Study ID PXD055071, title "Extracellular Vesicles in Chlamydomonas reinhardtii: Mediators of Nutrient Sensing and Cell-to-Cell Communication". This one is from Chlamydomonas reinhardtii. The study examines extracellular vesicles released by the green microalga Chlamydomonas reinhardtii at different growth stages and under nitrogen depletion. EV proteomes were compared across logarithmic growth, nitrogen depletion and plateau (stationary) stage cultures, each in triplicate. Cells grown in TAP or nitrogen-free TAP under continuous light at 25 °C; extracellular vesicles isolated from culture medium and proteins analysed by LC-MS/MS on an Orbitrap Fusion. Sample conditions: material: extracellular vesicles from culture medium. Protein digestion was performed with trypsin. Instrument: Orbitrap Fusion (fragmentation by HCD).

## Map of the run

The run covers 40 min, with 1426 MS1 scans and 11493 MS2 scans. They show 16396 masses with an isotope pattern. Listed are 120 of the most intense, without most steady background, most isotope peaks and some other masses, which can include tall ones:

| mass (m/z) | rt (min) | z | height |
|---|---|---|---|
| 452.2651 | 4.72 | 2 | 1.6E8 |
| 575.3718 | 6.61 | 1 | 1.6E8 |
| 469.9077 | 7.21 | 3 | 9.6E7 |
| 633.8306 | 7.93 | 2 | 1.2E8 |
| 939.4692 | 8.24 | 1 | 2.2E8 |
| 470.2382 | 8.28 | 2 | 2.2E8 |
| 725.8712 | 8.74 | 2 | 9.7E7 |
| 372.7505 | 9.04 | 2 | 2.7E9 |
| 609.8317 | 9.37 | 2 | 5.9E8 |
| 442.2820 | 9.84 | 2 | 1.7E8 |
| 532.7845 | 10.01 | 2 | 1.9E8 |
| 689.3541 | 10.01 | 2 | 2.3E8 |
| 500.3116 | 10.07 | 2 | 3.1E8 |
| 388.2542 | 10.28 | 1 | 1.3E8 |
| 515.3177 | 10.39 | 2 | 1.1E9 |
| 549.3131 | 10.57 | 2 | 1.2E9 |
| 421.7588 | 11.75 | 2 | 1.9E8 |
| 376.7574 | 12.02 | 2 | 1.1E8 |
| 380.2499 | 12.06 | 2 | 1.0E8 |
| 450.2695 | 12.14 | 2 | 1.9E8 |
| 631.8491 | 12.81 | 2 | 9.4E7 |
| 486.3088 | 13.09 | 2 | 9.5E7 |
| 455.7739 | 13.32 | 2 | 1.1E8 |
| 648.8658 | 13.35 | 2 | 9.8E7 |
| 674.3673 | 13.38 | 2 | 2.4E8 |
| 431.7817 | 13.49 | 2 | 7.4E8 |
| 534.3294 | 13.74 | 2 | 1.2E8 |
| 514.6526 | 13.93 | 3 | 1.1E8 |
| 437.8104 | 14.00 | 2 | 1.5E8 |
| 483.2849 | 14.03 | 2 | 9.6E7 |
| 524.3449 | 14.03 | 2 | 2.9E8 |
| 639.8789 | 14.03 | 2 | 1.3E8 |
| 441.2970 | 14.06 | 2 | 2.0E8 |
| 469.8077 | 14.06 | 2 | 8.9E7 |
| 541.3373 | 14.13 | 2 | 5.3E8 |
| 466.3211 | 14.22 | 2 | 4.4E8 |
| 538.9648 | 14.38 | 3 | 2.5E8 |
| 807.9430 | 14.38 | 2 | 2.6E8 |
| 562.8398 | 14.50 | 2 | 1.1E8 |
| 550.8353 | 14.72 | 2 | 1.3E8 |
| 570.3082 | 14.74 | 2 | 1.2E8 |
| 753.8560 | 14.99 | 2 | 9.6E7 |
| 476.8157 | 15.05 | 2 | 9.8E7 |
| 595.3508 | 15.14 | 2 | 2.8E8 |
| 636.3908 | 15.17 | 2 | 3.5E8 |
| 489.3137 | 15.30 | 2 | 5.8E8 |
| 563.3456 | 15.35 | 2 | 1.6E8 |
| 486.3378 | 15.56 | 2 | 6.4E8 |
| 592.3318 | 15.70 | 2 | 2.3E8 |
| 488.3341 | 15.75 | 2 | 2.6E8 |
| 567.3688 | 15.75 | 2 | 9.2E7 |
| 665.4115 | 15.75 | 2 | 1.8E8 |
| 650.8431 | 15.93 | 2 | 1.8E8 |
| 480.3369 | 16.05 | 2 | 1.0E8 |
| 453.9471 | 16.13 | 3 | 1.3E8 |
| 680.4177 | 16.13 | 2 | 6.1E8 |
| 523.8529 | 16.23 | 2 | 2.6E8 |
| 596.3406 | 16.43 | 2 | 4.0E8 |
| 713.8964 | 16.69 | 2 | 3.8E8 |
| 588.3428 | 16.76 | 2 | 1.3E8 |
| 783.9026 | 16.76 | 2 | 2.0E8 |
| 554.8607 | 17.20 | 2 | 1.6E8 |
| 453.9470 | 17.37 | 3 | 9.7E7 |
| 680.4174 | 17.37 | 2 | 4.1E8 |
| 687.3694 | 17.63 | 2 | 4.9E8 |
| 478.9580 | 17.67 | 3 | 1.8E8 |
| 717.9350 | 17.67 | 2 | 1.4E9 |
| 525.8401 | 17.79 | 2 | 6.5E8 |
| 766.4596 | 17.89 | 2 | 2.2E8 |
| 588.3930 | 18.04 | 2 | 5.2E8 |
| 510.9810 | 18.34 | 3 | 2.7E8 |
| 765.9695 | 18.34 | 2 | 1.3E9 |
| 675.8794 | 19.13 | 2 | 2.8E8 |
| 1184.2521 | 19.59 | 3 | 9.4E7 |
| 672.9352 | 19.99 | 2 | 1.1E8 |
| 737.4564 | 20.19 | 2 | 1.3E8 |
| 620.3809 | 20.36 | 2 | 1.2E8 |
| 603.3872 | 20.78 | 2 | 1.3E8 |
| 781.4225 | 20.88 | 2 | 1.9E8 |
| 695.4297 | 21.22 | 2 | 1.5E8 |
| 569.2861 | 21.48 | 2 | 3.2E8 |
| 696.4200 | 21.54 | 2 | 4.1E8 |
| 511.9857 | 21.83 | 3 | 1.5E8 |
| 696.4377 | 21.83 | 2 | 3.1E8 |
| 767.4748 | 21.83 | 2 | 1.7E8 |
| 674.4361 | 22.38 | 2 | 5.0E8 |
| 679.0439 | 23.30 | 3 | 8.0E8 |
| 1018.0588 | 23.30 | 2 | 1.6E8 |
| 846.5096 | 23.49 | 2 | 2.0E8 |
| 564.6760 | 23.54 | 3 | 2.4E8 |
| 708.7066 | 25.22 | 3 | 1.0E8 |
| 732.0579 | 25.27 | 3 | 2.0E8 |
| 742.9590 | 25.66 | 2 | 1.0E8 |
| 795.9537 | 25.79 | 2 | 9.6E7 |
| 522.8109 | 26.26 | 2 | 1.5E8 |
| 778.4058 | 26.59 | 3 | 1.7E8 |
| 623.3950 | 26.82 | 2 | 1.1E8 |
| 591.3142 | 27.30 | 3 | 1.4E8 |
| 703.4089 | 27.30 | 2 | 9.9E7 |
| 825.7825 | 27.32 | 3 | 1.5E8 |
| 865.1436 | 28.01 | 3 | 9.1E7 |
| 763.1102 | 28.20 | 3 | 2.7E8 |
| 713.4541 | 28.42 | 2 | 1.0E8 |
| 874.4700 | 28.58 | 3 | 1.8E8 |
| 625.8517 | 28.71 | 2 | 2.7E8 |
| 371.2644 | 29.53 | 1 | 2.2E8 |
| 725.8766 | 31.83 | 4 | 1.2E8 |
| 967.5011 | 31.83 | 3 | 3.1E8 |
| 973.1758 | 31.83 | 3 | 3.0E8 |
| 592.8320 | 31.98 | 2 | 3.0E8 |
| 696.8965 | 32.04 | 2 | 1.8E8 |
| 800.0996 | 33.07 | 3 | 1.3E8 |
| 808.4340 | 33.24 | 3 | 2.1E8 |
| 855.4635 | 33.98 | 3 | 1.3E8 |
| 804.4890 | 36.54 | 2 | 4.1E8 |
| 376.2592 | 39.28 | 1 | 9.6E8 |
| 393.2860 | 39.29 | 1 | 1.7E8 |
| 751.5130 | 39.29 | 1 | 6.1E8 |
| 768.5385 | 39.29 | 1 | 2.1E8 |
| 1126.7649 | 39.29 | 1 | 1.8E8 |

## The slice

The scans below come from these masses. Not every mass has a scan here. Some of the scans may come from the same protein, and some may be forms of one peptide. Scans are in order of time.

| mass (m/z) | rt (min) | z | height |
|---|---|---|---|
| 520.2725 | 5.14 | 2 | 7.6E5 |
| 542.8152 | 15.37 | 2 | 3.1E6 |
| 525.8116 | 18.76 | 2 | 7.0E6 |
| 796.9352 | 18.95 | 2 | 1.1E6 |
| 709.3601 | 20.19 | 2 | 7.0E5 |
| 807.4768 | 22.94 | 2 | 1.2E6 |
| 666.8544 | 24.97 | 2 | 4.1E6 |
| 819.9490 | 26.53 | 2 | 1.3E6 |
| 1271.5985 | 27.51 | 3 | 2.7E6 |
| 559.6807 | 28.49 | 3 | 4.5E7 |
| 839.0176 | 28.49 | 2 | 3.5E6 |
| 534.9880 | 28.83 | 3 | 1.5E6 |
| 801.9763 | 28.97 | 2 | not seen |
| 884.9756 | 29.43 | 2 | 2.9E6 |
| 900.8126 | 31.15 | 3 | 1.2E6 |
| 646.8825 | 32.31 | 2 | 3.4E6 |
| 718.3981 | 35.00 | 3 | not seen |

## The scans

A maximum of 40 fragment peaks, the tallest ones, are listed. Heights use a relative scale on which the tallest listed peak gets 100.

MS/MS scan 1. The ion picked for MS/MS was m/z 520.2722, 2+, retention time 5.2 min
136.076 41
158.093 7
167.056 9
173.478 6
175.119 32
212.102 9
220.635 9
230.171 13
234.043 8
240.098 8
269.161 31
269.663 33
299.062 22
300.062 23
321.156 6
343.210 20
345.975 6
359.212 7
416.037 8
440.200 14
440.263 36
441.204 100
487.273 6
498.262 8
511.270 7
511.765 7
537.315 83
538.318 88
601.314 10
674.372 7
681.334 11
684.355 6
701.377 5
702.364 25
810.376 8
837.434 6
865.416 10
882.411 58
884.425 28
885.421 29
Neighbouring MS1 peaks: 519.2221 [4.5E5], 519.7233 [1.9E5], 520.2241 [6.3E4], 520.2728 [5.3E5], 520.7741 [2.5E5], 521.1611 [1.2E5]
Sequence: (tmt)-EQGGTYR
Certainty: 75%
Source protein: t-SNARE coiled-coil homology domain-containing protein (CHLRE_02g100250v5, A8I4X5), if the peptide is right
Ions assigned: 136.076 (immonium Y) | 158.093 (y1-NH3) | 175.119 (y1) | 230.171 (whole tag) | 321.156 (y2-NH3) | 359.212 (b1) | 487.273 (b2) | 511.270 (precursor-H2O^2) | 511.765 (precursor-NH3^2) | 601.314 (b4) | 674.372 (a5) | 681.334 (y6) | 684.355 (b5-H2O) | 702.364 (b5) | 837.434 (a6) | 865.416 (b6)

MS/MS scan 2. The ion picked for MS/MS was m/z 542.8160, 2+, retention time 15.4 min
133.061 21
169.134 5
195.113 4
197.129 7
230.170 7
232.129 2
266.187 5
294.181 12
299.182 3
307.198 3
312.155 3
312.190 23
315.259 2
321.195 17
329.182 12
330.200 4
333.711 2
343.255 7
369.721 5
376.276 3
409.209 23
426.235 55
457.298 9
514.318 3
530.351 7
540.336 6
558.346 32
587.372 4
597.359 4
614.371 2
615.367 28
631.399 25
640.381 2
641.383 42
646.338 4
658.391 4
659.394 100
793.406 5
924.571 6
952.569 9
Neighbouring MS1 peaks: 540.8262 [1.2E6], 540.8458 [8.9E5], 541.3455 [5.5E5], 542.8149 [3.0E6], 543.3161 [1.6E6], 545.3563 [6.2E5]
Sequence: (tmt)-LNTTPPVN
Certainty: 99%
Source protein: FAS1 domain-containing protein (CHLRE_09g394200v5, A0A2K3DDA0)
Ions assigned: 133.061 (y1) | 169.134 (internal PV-CO) | 195.113 (internal PP) | 197.129 (internal PV) | 230.170 (whole tag) | 232.129 (y2) | 294.181 (internal PPV) | 312.155 (y3-NH3) | 315.259 (a1) | 329.182 (y3) | 343.255 (b1) | 409.209 (y4-NH3) | 426.235 (y4) | 457.298 (b2) | 530.351 (a3) | 540.336 (b3-H2O) | 558.346 (b3) | 631.399 (a4) | 641.383 (b4-H2O) | 659.394 (b4) | 924.571 (a7) | 952.569 (b7)

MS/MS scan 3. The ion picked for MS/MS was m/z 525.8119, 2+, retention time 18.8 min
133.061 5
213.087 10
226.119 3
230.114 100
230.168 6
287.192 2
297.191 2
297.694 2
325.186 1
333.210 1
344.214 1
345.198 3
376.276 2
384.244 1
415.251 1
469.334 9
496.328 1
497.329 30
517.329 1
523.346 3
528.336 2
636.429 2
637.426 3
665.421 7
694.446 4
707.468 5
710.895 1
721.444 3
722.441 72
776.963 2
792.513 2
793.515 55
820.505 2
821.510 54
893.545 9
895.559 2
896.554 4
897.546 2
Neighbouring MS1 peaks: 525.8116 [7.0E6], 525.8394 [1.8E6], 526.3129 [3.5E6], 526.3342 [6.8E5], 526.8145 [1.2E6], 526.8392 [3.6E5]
Sequence: (tmt)-GPIPAGVPN
Certainty: 99%
Source protein: FAS1 domain-containing protein (CHLRE_09g394200v5, A0A2K3DDA0)
Ions assigned: 133.061 (y1) | 213.087 (y2-NH3) | 226.119 (internal PAG) | 230.114 (y2) | 287.192 (b1) | 325.186 (internal PAGV) | 384.244 (b2) | 469.334 (a3) | 497.329 (b3) | 637.426 (a5) | 665.421 (b5) | 694.446 (a6) | 722.441 (b6) | 793.515 (a7) | 821.510 (b7)

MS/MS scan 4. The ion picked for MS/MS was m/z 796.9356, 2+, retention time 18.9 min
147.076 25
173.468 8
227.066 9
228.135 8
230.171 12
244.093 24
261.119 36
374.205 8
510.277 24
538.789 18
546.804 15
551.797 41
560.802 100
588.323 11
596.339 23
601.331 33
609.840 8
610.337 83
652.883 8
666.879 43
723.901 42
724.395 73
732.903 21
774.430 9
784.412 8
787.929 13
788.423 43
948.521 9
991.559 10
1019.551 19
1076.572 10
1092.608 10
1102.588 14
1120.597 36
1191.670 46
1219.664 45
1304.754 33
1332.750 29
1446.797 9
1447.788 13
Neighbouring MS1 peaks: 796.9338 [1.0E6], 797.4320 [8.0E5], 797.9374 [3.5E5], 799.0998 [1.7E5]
Sequence: (tmt)-REQGTFATVLNQ
Certainty: 90%
Source protein: Uncharacterized protein (CHLRE_09g408800v5, A0A2K3DFG0)
Ions assigned: 147.076 (y1) | 228.135 (internal LN) | 230.171 (whole tag) | 244.093 (y2-NH3) | 261.119 (y2) | 374.205 (y3) | 510.277 (b7^2) | 551.797 (b8-H2O^2) | 560.802 (b8^2) | 601.331 (b9-H2O^2) | 610.337 (b9^2) | 666.879 (b10^2) | 723.901 (b11^2) | 784.412 (b5-NH3) | 787.929 (precursor-H2O^2) | 788.423 (precursor-NH3^2) | 948.521 (b6) | 991.559 (a7) | 1019.551 (b7) | 1092.608 (a8) | 1102.588 (b8-H2O) | 1120.597 (b8) | 1191.670 (a9) | 1219.664 (b9) | 1304.754 (a10) | 1332.750 (b10) | 1446.797 (b11) | 1447.788 (b11 M+1)

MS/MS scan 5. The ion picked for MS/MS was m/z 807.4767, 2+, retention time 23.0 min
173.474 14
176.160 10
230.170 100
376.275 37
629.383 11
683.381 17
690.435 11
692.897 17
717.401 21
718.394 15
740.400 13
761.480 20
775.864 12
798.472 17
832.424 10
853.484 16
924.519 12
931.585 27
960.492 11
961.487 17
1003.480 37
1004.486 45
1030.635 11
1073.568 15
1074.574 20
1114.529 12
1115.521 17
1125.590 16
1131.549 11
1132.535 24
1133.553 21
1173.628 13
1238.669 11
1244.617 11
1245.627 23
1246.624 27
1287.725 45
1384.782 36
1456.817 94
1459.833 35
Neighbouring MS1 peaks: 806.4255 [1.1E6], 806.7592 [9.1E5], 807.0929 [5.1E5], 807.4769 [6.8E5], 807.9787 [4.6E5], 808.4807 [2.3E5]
Sequence: (tmt)-PPC(cam)VGIASNIK(tmt)
Certainty: 99%
Source protein: FAS1 domain-containing protein (CHLRE_09g394200v5, A0A2K3DDA0)
Ions assigned: 230.170 (whole tag) | 376.275 (y1) | 683.381 (b4) | 690.435 (y4) | 740.400 (b5) | 761.480 (y5) | 798.472 (precursor-H2O^2) | 853.484 (b6) | 924.519 (b7) | 931.585 (y7) | 1030.635 (y8) | 1125.590 (b9) | 1173.628 (y9-NH3) | 1238.669 (b10) | 1287.725 (y10)

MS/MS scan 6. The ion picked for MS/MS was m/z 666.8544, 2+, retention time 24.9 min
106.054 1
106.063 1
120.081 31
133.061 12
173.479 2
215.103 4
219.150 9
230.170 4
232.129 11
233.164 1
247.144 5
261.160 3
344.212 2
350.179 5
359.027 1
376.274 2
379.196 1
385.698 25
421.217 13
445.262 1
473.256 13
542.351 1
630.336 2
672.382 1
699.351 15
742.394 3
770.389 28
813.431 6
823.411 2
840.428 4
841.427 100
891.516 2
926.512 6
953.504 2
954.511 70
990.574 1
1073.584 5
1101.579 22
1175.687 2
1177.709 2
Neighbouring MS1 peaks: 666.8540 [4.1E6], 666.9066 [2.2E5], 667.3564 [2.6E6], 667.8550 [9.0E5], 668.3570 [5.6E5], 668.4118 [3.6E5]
Sequence: (tmt)-NEPEAALFVN
Certainty: 99%
Source protein: FAS1 domain-containing protein (CHLRE_09g394200v5, A0A2K3DDA0)
Ions assigned: 120.081 (immonium F) | 133.061 (y1) | 215.103 (y2-NH3) | 219.150 (internal FV-CO) | 230.170 (whole tag) | 232.129 (y2) | 233.164 (internal LF-CO) | 247.144 (internal FV) | 261.160 (internal LF) | 344.212 (b1) | 379.196 (y3) | 445.262 (a2) | 473.256 (b2) | 699.351 (b4) | 742.394 (a5) | 770.389 (b5) | 813.431 (a6) | 823.411 (b6-H2O) | 841.427 (b6) | 926.512 (a7) | 954.511 (b7) | 1073.584 (a8) | 1101.579 (b8)

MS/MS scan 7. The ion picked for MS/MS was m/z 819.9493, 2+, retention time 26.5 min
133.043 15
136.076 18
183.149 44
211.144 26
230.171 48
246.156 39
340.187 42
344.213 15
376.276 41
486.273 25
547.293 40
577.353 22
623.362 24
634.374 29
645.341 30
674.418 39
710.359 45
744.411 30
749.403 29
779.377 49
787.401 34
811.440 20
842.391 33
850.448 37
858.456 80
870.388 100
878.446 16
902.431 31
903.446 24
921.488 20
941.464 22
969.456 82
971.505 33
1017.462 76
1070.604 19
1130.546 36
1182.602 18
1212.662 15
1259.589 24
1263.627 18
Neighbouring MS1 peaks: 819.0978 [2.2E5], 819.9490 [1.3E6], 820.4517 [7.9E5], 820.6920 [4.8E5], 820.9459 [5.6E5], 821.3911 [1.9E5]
Sequence: (tmt)-NITFQEWDK(tmt)
Certainty: 90%
Source protein: glutamate--tRNA ligase (CHLRE_11g467547v5, A8JF35)
Ions assigned: 230.171 (whole tag) | 344.213 (b1) | 376.276 (y1) | 811.440 (precursor-NH3^2) | 1182.602 (y7) | 1263.627 (b8)

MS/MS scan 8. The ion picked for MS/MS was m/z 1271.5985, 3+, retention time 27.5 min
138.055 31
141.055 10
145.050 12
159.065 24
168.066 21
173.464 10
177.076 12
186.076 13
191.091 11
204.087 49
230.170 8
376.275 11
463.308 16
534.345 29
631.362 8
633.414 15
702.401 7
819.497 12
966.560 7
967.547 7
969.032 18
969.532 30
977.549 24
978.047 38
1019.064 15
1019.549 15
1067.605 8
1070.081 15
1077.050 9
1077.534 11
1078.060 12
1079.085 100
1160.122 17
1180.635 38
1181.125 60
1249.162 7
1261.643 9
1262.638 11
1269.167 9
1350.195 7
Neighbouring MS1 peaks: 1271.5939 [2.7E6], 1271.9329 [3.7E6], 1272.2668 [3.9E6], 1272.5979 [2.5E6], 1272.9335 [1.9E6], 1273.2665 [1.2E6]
Sequence: (tmt)-SSNLANATFWVASK(tmt) plus an N-glycan near 1858 Da; its composition is open, taking the precursor as the M+1 isotope peak
Certainty: 90%
Source protein: FAS1 domain-containing protein (CHLRE_09g394200v5, A0A2K3DDA0)
Ions assigned: 138.055 (HexNAc fragment oxonium) | 168.066 (HexNAc-2H2O oxonium) | 186.076 (HexNAc-H2O oxonium) | 204.087 (HexNAc oxonium) | 230.170 (whole tag) | 376.275 (y1) | 463.308 (y2) | 534.345 (y3) | 631.362 (b4) | 633.414 (y4) | 702.401 (b5) | 819.497 (y5) | 966.560 (y6) | 977.549 (Y0^2) | 978.047 (Y0^2 M+1) | 1067.605 (y7) | 1079.085 (Y1^2) | 1180.635 (Y2^2) | 1261.643 (Y3^2)

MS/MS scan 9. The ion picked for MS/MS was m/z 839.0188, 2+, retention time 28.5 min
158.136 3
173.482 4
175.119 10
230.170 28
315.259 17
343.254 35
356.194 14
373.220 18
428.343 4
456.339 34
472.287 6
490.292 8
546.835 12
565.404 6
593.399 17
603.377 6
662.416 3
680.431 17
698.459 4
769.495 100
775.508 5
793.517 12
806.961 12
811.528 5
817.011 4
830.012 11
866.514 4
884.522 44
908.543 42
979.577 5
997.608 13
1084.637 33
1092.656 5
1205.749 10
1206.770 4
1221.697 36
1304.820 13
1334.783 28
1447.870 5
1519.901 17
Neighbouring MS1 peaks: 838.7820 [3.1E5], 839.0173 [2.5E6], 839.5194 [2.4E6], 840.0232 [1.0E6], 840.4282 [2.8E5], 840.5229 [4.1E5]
Sequence: (tmt)-ILHSIN(deam)ALLVPTR
Certainty: 99%
Source protein: FAS1 domain-containing protein (CHLRE_09g394200v5, A0A2K3DDA0)
Ions assigned: 175.119 (y1) | 230.170 (whole tag) | 315.259 (a1) | 343.254 (b1) | 356.194 (y3-NH3) | 373.220 (y3) | 428.343 (a2) | 456.339 (b2) | 472.287 (y4) | 490.292 (b7^2) | 546.835 (b8^2) | 565.404 (a3) | 593.399 (b3) | 603.377 (b9^2) | 662.416 (b4-H2O) | 680.431 (b4) | 698.459 (y6) | 769.495 (y7) | 775.508 (b5-H2O) | 793.517 (b5) | 830.012 (precursor-H2O^2) | 866.514 (y8-H2O) | 884.522 (y8) | 908.543 (b6) | 979.577 (b7) | 997.608 (y9) | 1084.637 (y10) | 1092.656 (b8) | 1205.749 (b9) | 1221.697 (y11) | 1304.820 (b10) | 1334.783 (y12)

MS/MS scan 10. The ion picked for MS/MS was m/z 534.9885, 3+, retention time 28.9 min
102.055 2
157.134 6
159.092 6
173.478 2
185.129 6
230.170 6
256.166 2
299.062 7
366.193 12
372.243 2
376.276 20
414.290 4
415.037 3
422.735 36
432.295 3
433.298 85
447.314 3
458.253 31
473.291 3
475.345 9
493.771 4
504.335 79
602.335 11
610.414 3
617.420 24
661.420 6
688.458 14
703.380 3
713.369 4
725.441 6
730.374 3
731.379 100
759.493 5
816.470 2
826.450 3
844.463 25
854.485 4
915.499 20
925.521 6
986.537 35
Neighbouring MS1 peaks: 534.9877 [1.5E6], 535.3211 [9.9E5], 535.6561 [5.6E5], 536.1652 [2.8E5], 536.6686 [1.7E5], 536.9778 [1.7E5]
Sequence: (tmt)-AATEELAALAGK(tmt)
Certainty: 99%
Source protein: glutamate--tRNA ligase (CHLRE_11g467547v5, A8JF35)
Ions assigned: 102.055 (immonium E) | 157.134 (internal LA-CO) | 185.129 (internal LA) | 230.170 (whole tag) | 256.166 (internal LAA) | 372.243 (b2) | 376.276 (y1) | 433.298 (y2) | 473.291 (b3) | 504.335 (y3) | 602.335 (b4) | 617.420 (y4) | 688.458 (y5) | 703.380 (a5) | 713.369 (b5-H2O) | 731.379 (b5) | 759.493 (y6) | 816.470 (a6) | 826.450 (b6-H2O) | 844.463 (b6) | 915.499 (b7) | 986.537 (b8)

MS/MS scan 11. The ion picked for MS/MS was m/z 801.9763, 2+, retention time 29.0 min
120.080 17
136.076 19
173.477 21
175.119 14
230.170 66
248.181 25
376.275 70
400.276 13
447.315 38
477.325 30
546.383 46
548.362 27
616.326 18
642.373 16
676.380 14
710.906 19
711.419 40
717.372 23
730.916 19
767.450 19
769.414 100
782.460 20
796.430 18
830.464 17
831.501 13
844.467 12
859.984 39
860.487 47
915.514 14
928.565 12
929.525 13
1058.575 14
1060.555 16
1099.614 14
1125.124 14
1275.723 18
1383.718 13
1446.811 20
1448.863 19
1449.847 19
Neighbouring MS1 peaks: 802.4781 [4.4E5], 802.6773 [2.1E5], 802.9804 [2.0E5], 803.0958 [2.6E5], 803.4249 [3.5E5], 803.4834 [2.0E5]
Same neutral mass as scan 10, at another charge and at about the same time. The peaks in common include scan 10's b6, b7 and y1.
Sequence: (tmt)-AATEELAALAGK(tmt)
Certainty: 65%
Also possible: (tmt)-GGVQRTRDGAK(tmt) [5%]
Source protein: glutamate--tRNA ligase (CHLRE_11g467547v5, A8JF35), if the peptide is right
Ions assigned for the leading candidate: 230.170 (whole tag) | 376.275 (y1) | 844.467 (b6) | 915.514 (b7) | 1099.614 (b9)

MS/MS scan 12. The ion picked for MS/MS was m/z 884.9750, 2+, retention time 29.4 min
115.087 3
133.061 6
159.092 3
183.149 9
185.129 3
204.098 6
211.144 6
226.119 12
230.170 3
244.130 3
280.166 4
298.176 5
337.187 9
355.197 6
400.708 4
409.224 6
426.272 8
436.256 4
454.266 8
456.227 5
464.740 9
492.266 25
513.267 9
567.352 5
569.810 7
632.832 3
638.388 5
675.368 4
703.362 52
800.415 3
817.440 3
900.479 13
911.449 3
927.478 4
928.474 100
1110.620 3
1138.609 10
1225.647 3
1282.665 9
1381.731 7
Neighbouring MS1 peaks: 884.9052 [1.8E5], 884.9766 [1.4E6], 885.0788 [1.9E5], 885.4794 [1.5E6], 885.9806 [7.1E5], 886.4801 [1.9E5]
Sequence: (tmt)-FDPNPQPISGVLAAN
Certainty: 99%
Source protein: FAS1 domain-containing protein (CHLRE_09g394200v5, A0A2K3DDA0)
Ions assigned: 133.061 (y1) | 183.149 (internal PI-CO) | 185.129 (internal LA) | 204.098 (y2) | 211.144 (internal PI) | 226.119 (internal PQ) | 230.170 (whole tag) | 244.130 (internal SGV) | 280.166 (internal PIS-H2O) | 298.176 (internal PIS) | 355.197 (internal PISG) | 436.256 (internal PQPI) | 454.266 (internal PISGV) | 492.266 (b2) | 567.352 (internal PISGVL) | 675.368 (a4) | 703.362 (b4) | 800.415 (b5) | 900.479 (a6) | 911.449 (b6-NH3) | 928.474 (b6) | 1110.620 (a8) | 1138.609 (b8) | 1225.647 (b9) | 1282.665 (b10) | 1381.731 (b11)

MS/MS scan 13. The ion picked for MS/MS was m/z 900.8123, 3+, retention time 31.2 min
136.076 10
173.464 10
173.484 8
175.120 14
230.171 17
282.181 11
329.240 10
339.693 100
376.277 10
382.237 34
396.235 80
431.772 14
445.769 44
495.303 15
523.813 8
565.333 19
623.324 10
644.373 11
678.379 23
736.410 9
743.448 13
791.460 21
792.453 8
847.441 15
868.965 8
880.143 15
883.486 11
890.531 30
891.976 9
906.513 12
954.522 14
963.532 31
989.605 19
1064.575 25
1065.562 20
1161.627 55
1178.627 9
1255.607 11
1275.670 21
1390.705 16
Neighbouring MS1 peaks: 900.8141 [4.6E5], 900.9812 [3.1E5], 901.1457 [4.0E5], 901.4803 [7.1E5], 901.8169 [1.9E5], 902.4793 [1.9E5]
Sequence: (tmt)-VPHDIVVGTYDNPTGYVQLIDR
Certainty: 99%
Source protein: FAS1 domain-containing protein (CHLRE_09g394200v5, A0A2K3DDA0)
Ions assigned: 136.076 (immonium Y) | 175.120 (y1) | 230.171 (whole tag) | 282.181 (b3^2) | 329.240 (b1) | 339.693 (b4^2) | 396.235 (b5^2) | 445.769 (b6^2) | 495.303 (b7^2) | 523.813 (b8^2) | 565.333 (b9-H2O^2) | 644.373 (y5) | 678.379 (b4) | 743.448 (y6) | 791.460 (b5) | 890.531 (b6) | 906.513 (y7) | 963.532 (y8) | 989.605 (b7) | 1064.575 (y9) | 1161.627 (y10) | 1275.670 (y11) | 1390.705 (y12)

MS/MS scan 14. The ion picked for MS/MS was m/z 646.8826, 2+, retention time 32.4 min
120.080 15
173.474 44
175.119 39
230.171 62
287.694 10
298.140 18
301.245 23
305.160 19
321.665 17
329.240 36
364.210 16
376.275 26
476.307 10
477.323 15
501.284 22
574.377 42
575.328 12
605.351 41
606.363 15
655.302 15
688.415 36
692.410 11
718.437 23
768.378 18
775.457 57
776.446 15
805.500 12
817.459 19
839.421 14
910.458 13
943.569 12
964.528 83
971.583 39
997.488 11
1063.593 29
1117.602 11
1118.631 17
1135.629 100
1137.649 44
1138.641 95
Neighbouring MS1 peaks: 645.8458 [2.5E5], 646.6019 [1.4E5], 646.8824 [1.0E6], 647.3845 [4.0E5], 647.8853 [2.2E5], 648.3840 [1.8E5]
Sequence: (tmt)-VFEIGPVFR
Certainty: 99%
Source protein: aspartate--tRNA ligase (CHLRE_06g279150v5, A8J1X8)
Ions assigned: 120.080 (immonium F) | 175.119 (y1) | 230.171 (whole tag) | 301.245 (a1) | 305.160 (y2-NH3) | 329.240 (b1) | 476.307 (b2) | 501.284 (y4-NH3) | 575.328 (y5) | 605.351 (b3) | 688.415 (y6) | 718.437 (b4) | 775.457 (b5) | 817.459 (y7) | 964.528 (y8) | 971.583 (b7)
Another precursor seems to contribute: (tmt)-M(ox)YDLAASPAEILAADGATPTK(tmt) (4+, m/z 645.85): 376.275 (y1) | 477.323 (y2) | 574.377 (y3) | 655.302 (b3) | 768.378 (b4) | 839.421 (b5) | 910.458 (b6) | 997.488 (b7)

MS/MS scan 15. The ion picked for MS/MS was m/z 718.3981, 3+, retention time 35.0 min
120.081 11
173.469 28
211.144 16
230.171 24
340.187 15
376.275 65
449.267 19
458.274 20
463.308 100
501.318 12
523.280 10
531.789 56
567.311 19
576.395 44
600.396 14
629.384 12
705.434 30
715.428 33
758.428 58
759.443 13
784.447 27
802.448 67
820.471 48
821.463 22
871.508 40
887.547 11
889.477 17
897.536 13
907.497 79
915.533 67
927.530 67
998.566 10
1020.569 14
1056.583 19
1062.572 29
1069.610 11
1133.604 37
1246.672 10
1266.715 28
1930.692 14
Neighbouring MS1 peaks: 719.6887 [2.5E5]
Sequence: (tmt)-VGTLDSLM(ox)ALSDELSK(tmt)
Certainty: 99%
Source protein: V-type proton ATPase subunit C (CHLRE_06g250250v5, A8HYU2)
Ions assigned: 230.171 (whole tag) | 376.275 (y1) | 463.308 (y2) | 576.395 (y3) | 600.396 (b4) | 705.434 (y4) | 715.428 (b5) | 784.447 (b6-H2O) | 802.448 (b6) | 820.471 (y5) | 889.477 (y6-H2O) | 897.536 (b7-H2O) | 907.497 (y6) | 915.533 (b7) | 998.566 (b8-CH4SO) | 1020.569 (y7) | 1062.572 (b8) | 1069.610 (b9-CH4SO) | 1133.604 (b9) | 1246.672 (b10)

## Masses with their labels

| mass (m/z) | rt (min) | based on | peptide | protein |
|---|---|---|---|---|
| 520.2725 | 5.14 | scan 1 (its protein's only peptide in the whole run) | (tmt)-EQGGTYR (uncertain) | t-SNARE coiled-coil homology domain-containing protein (A8I4X5), if the peptide is right (rests on one peptide) |
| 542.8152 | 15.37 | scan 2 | (tmt)-LNTTPPVN | FAS1 domain-containing protein (A0A2K3DDA0) |
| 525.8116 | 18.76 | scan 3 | (tmt)-GPIPAGVPN | FAS1 domain-containing protein (A0A2K3DDA0) |
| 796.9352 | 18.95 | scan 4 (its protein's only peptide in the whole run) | (tmt)-REQGTFATVLNQ | Uncharacterized protein (A0A2K3DFG0) (rests on one peptide) |
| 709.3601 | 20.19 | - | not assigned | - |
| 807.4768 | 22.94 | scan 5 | (tmt)-PPC(cam)VGIASNIK(tmt) | FAS1 domain-containing protein (A0A2K3DDA0) |
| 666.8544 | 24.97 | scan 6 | (tmt)-NEPEAALFVN | FAS1 domain-containing protein (A0A2K3DDA0) |
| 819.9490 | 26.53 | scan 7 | (tmt)-NITFQEWDK(tmt) | glutamate--tRNA ligase (A8JF35) |
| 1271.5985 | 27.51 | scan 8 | (tmt)-SSNLANATFWVASK(tmt) carrying about 1858 Da of N-glycan of unsettled composition, taking the precursor as the M+1 isotope peak | FAS1 domain-containing protein (A0A2K3DDA0) |
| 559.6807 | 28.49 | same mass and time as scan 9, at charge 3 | (tmt)-ILHSIN(deam)ALLVPTR | FAS1 domain-containing protein (A0A2K3DDA0) |
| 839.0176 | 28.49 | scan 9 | (tmt)-ILHSIN(deam)ALLVPTR | FAS1 domain-containing protein (A0A2K3DDA0) |
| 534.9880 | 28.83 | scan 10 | (tmt)-AATEELAALAGK(tmt) | glutamate--tRNA ligase (A8JF35) |
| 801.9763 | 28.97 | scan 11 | (tmt)-AATEELAALAGK(tmt) (uncertain) | glutamate--tRNA ligase (A8JF35), if the peptide is right |
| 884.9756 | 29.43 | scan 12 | (tmt)-FDPNPQPISGVLAAN | FAS1 domain-containing protein (A0A2K3DDA0) |
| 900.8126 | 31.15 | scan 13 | (tmt)-VPHDIVVGTYDNPTGYVQLIDR | FAS1 domain-containing protein (A0A2K3DDA0) |
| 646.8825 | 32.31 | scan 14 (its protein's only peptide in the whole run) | (tmt)-VFEIGPVFR | aspartate--tRNA ligase (A8J1X8) (rests on one peptide) |
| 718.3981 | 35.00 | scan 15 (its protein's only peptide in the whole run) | (tmt)-VGTLDSLM(ox)ALSDELSK(tmt) | V-type proton ATPase subunit C (A8HYU2) (rests on one peptide) |

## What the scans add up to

- Scans 2, 3, 5, 6, 8, 9, 12 and 13: 8 peptides of FAS1 domain-containing protein (CHLRE_09g394200v5, A0A2K3DDA0). These scans cover residues 201-213, 454-482, 826-847, 1278-1287, 1422-1429 and 1441-1460 of its 1496 residues.
- Scans 7 and 10: 2 peptides of glutamate--tRNA ligase (CHLRE_11g467547v5, A8JF35). These scans cover residues 162-173 and 525-533 of its 763 residues. Scan 11 may belong here too.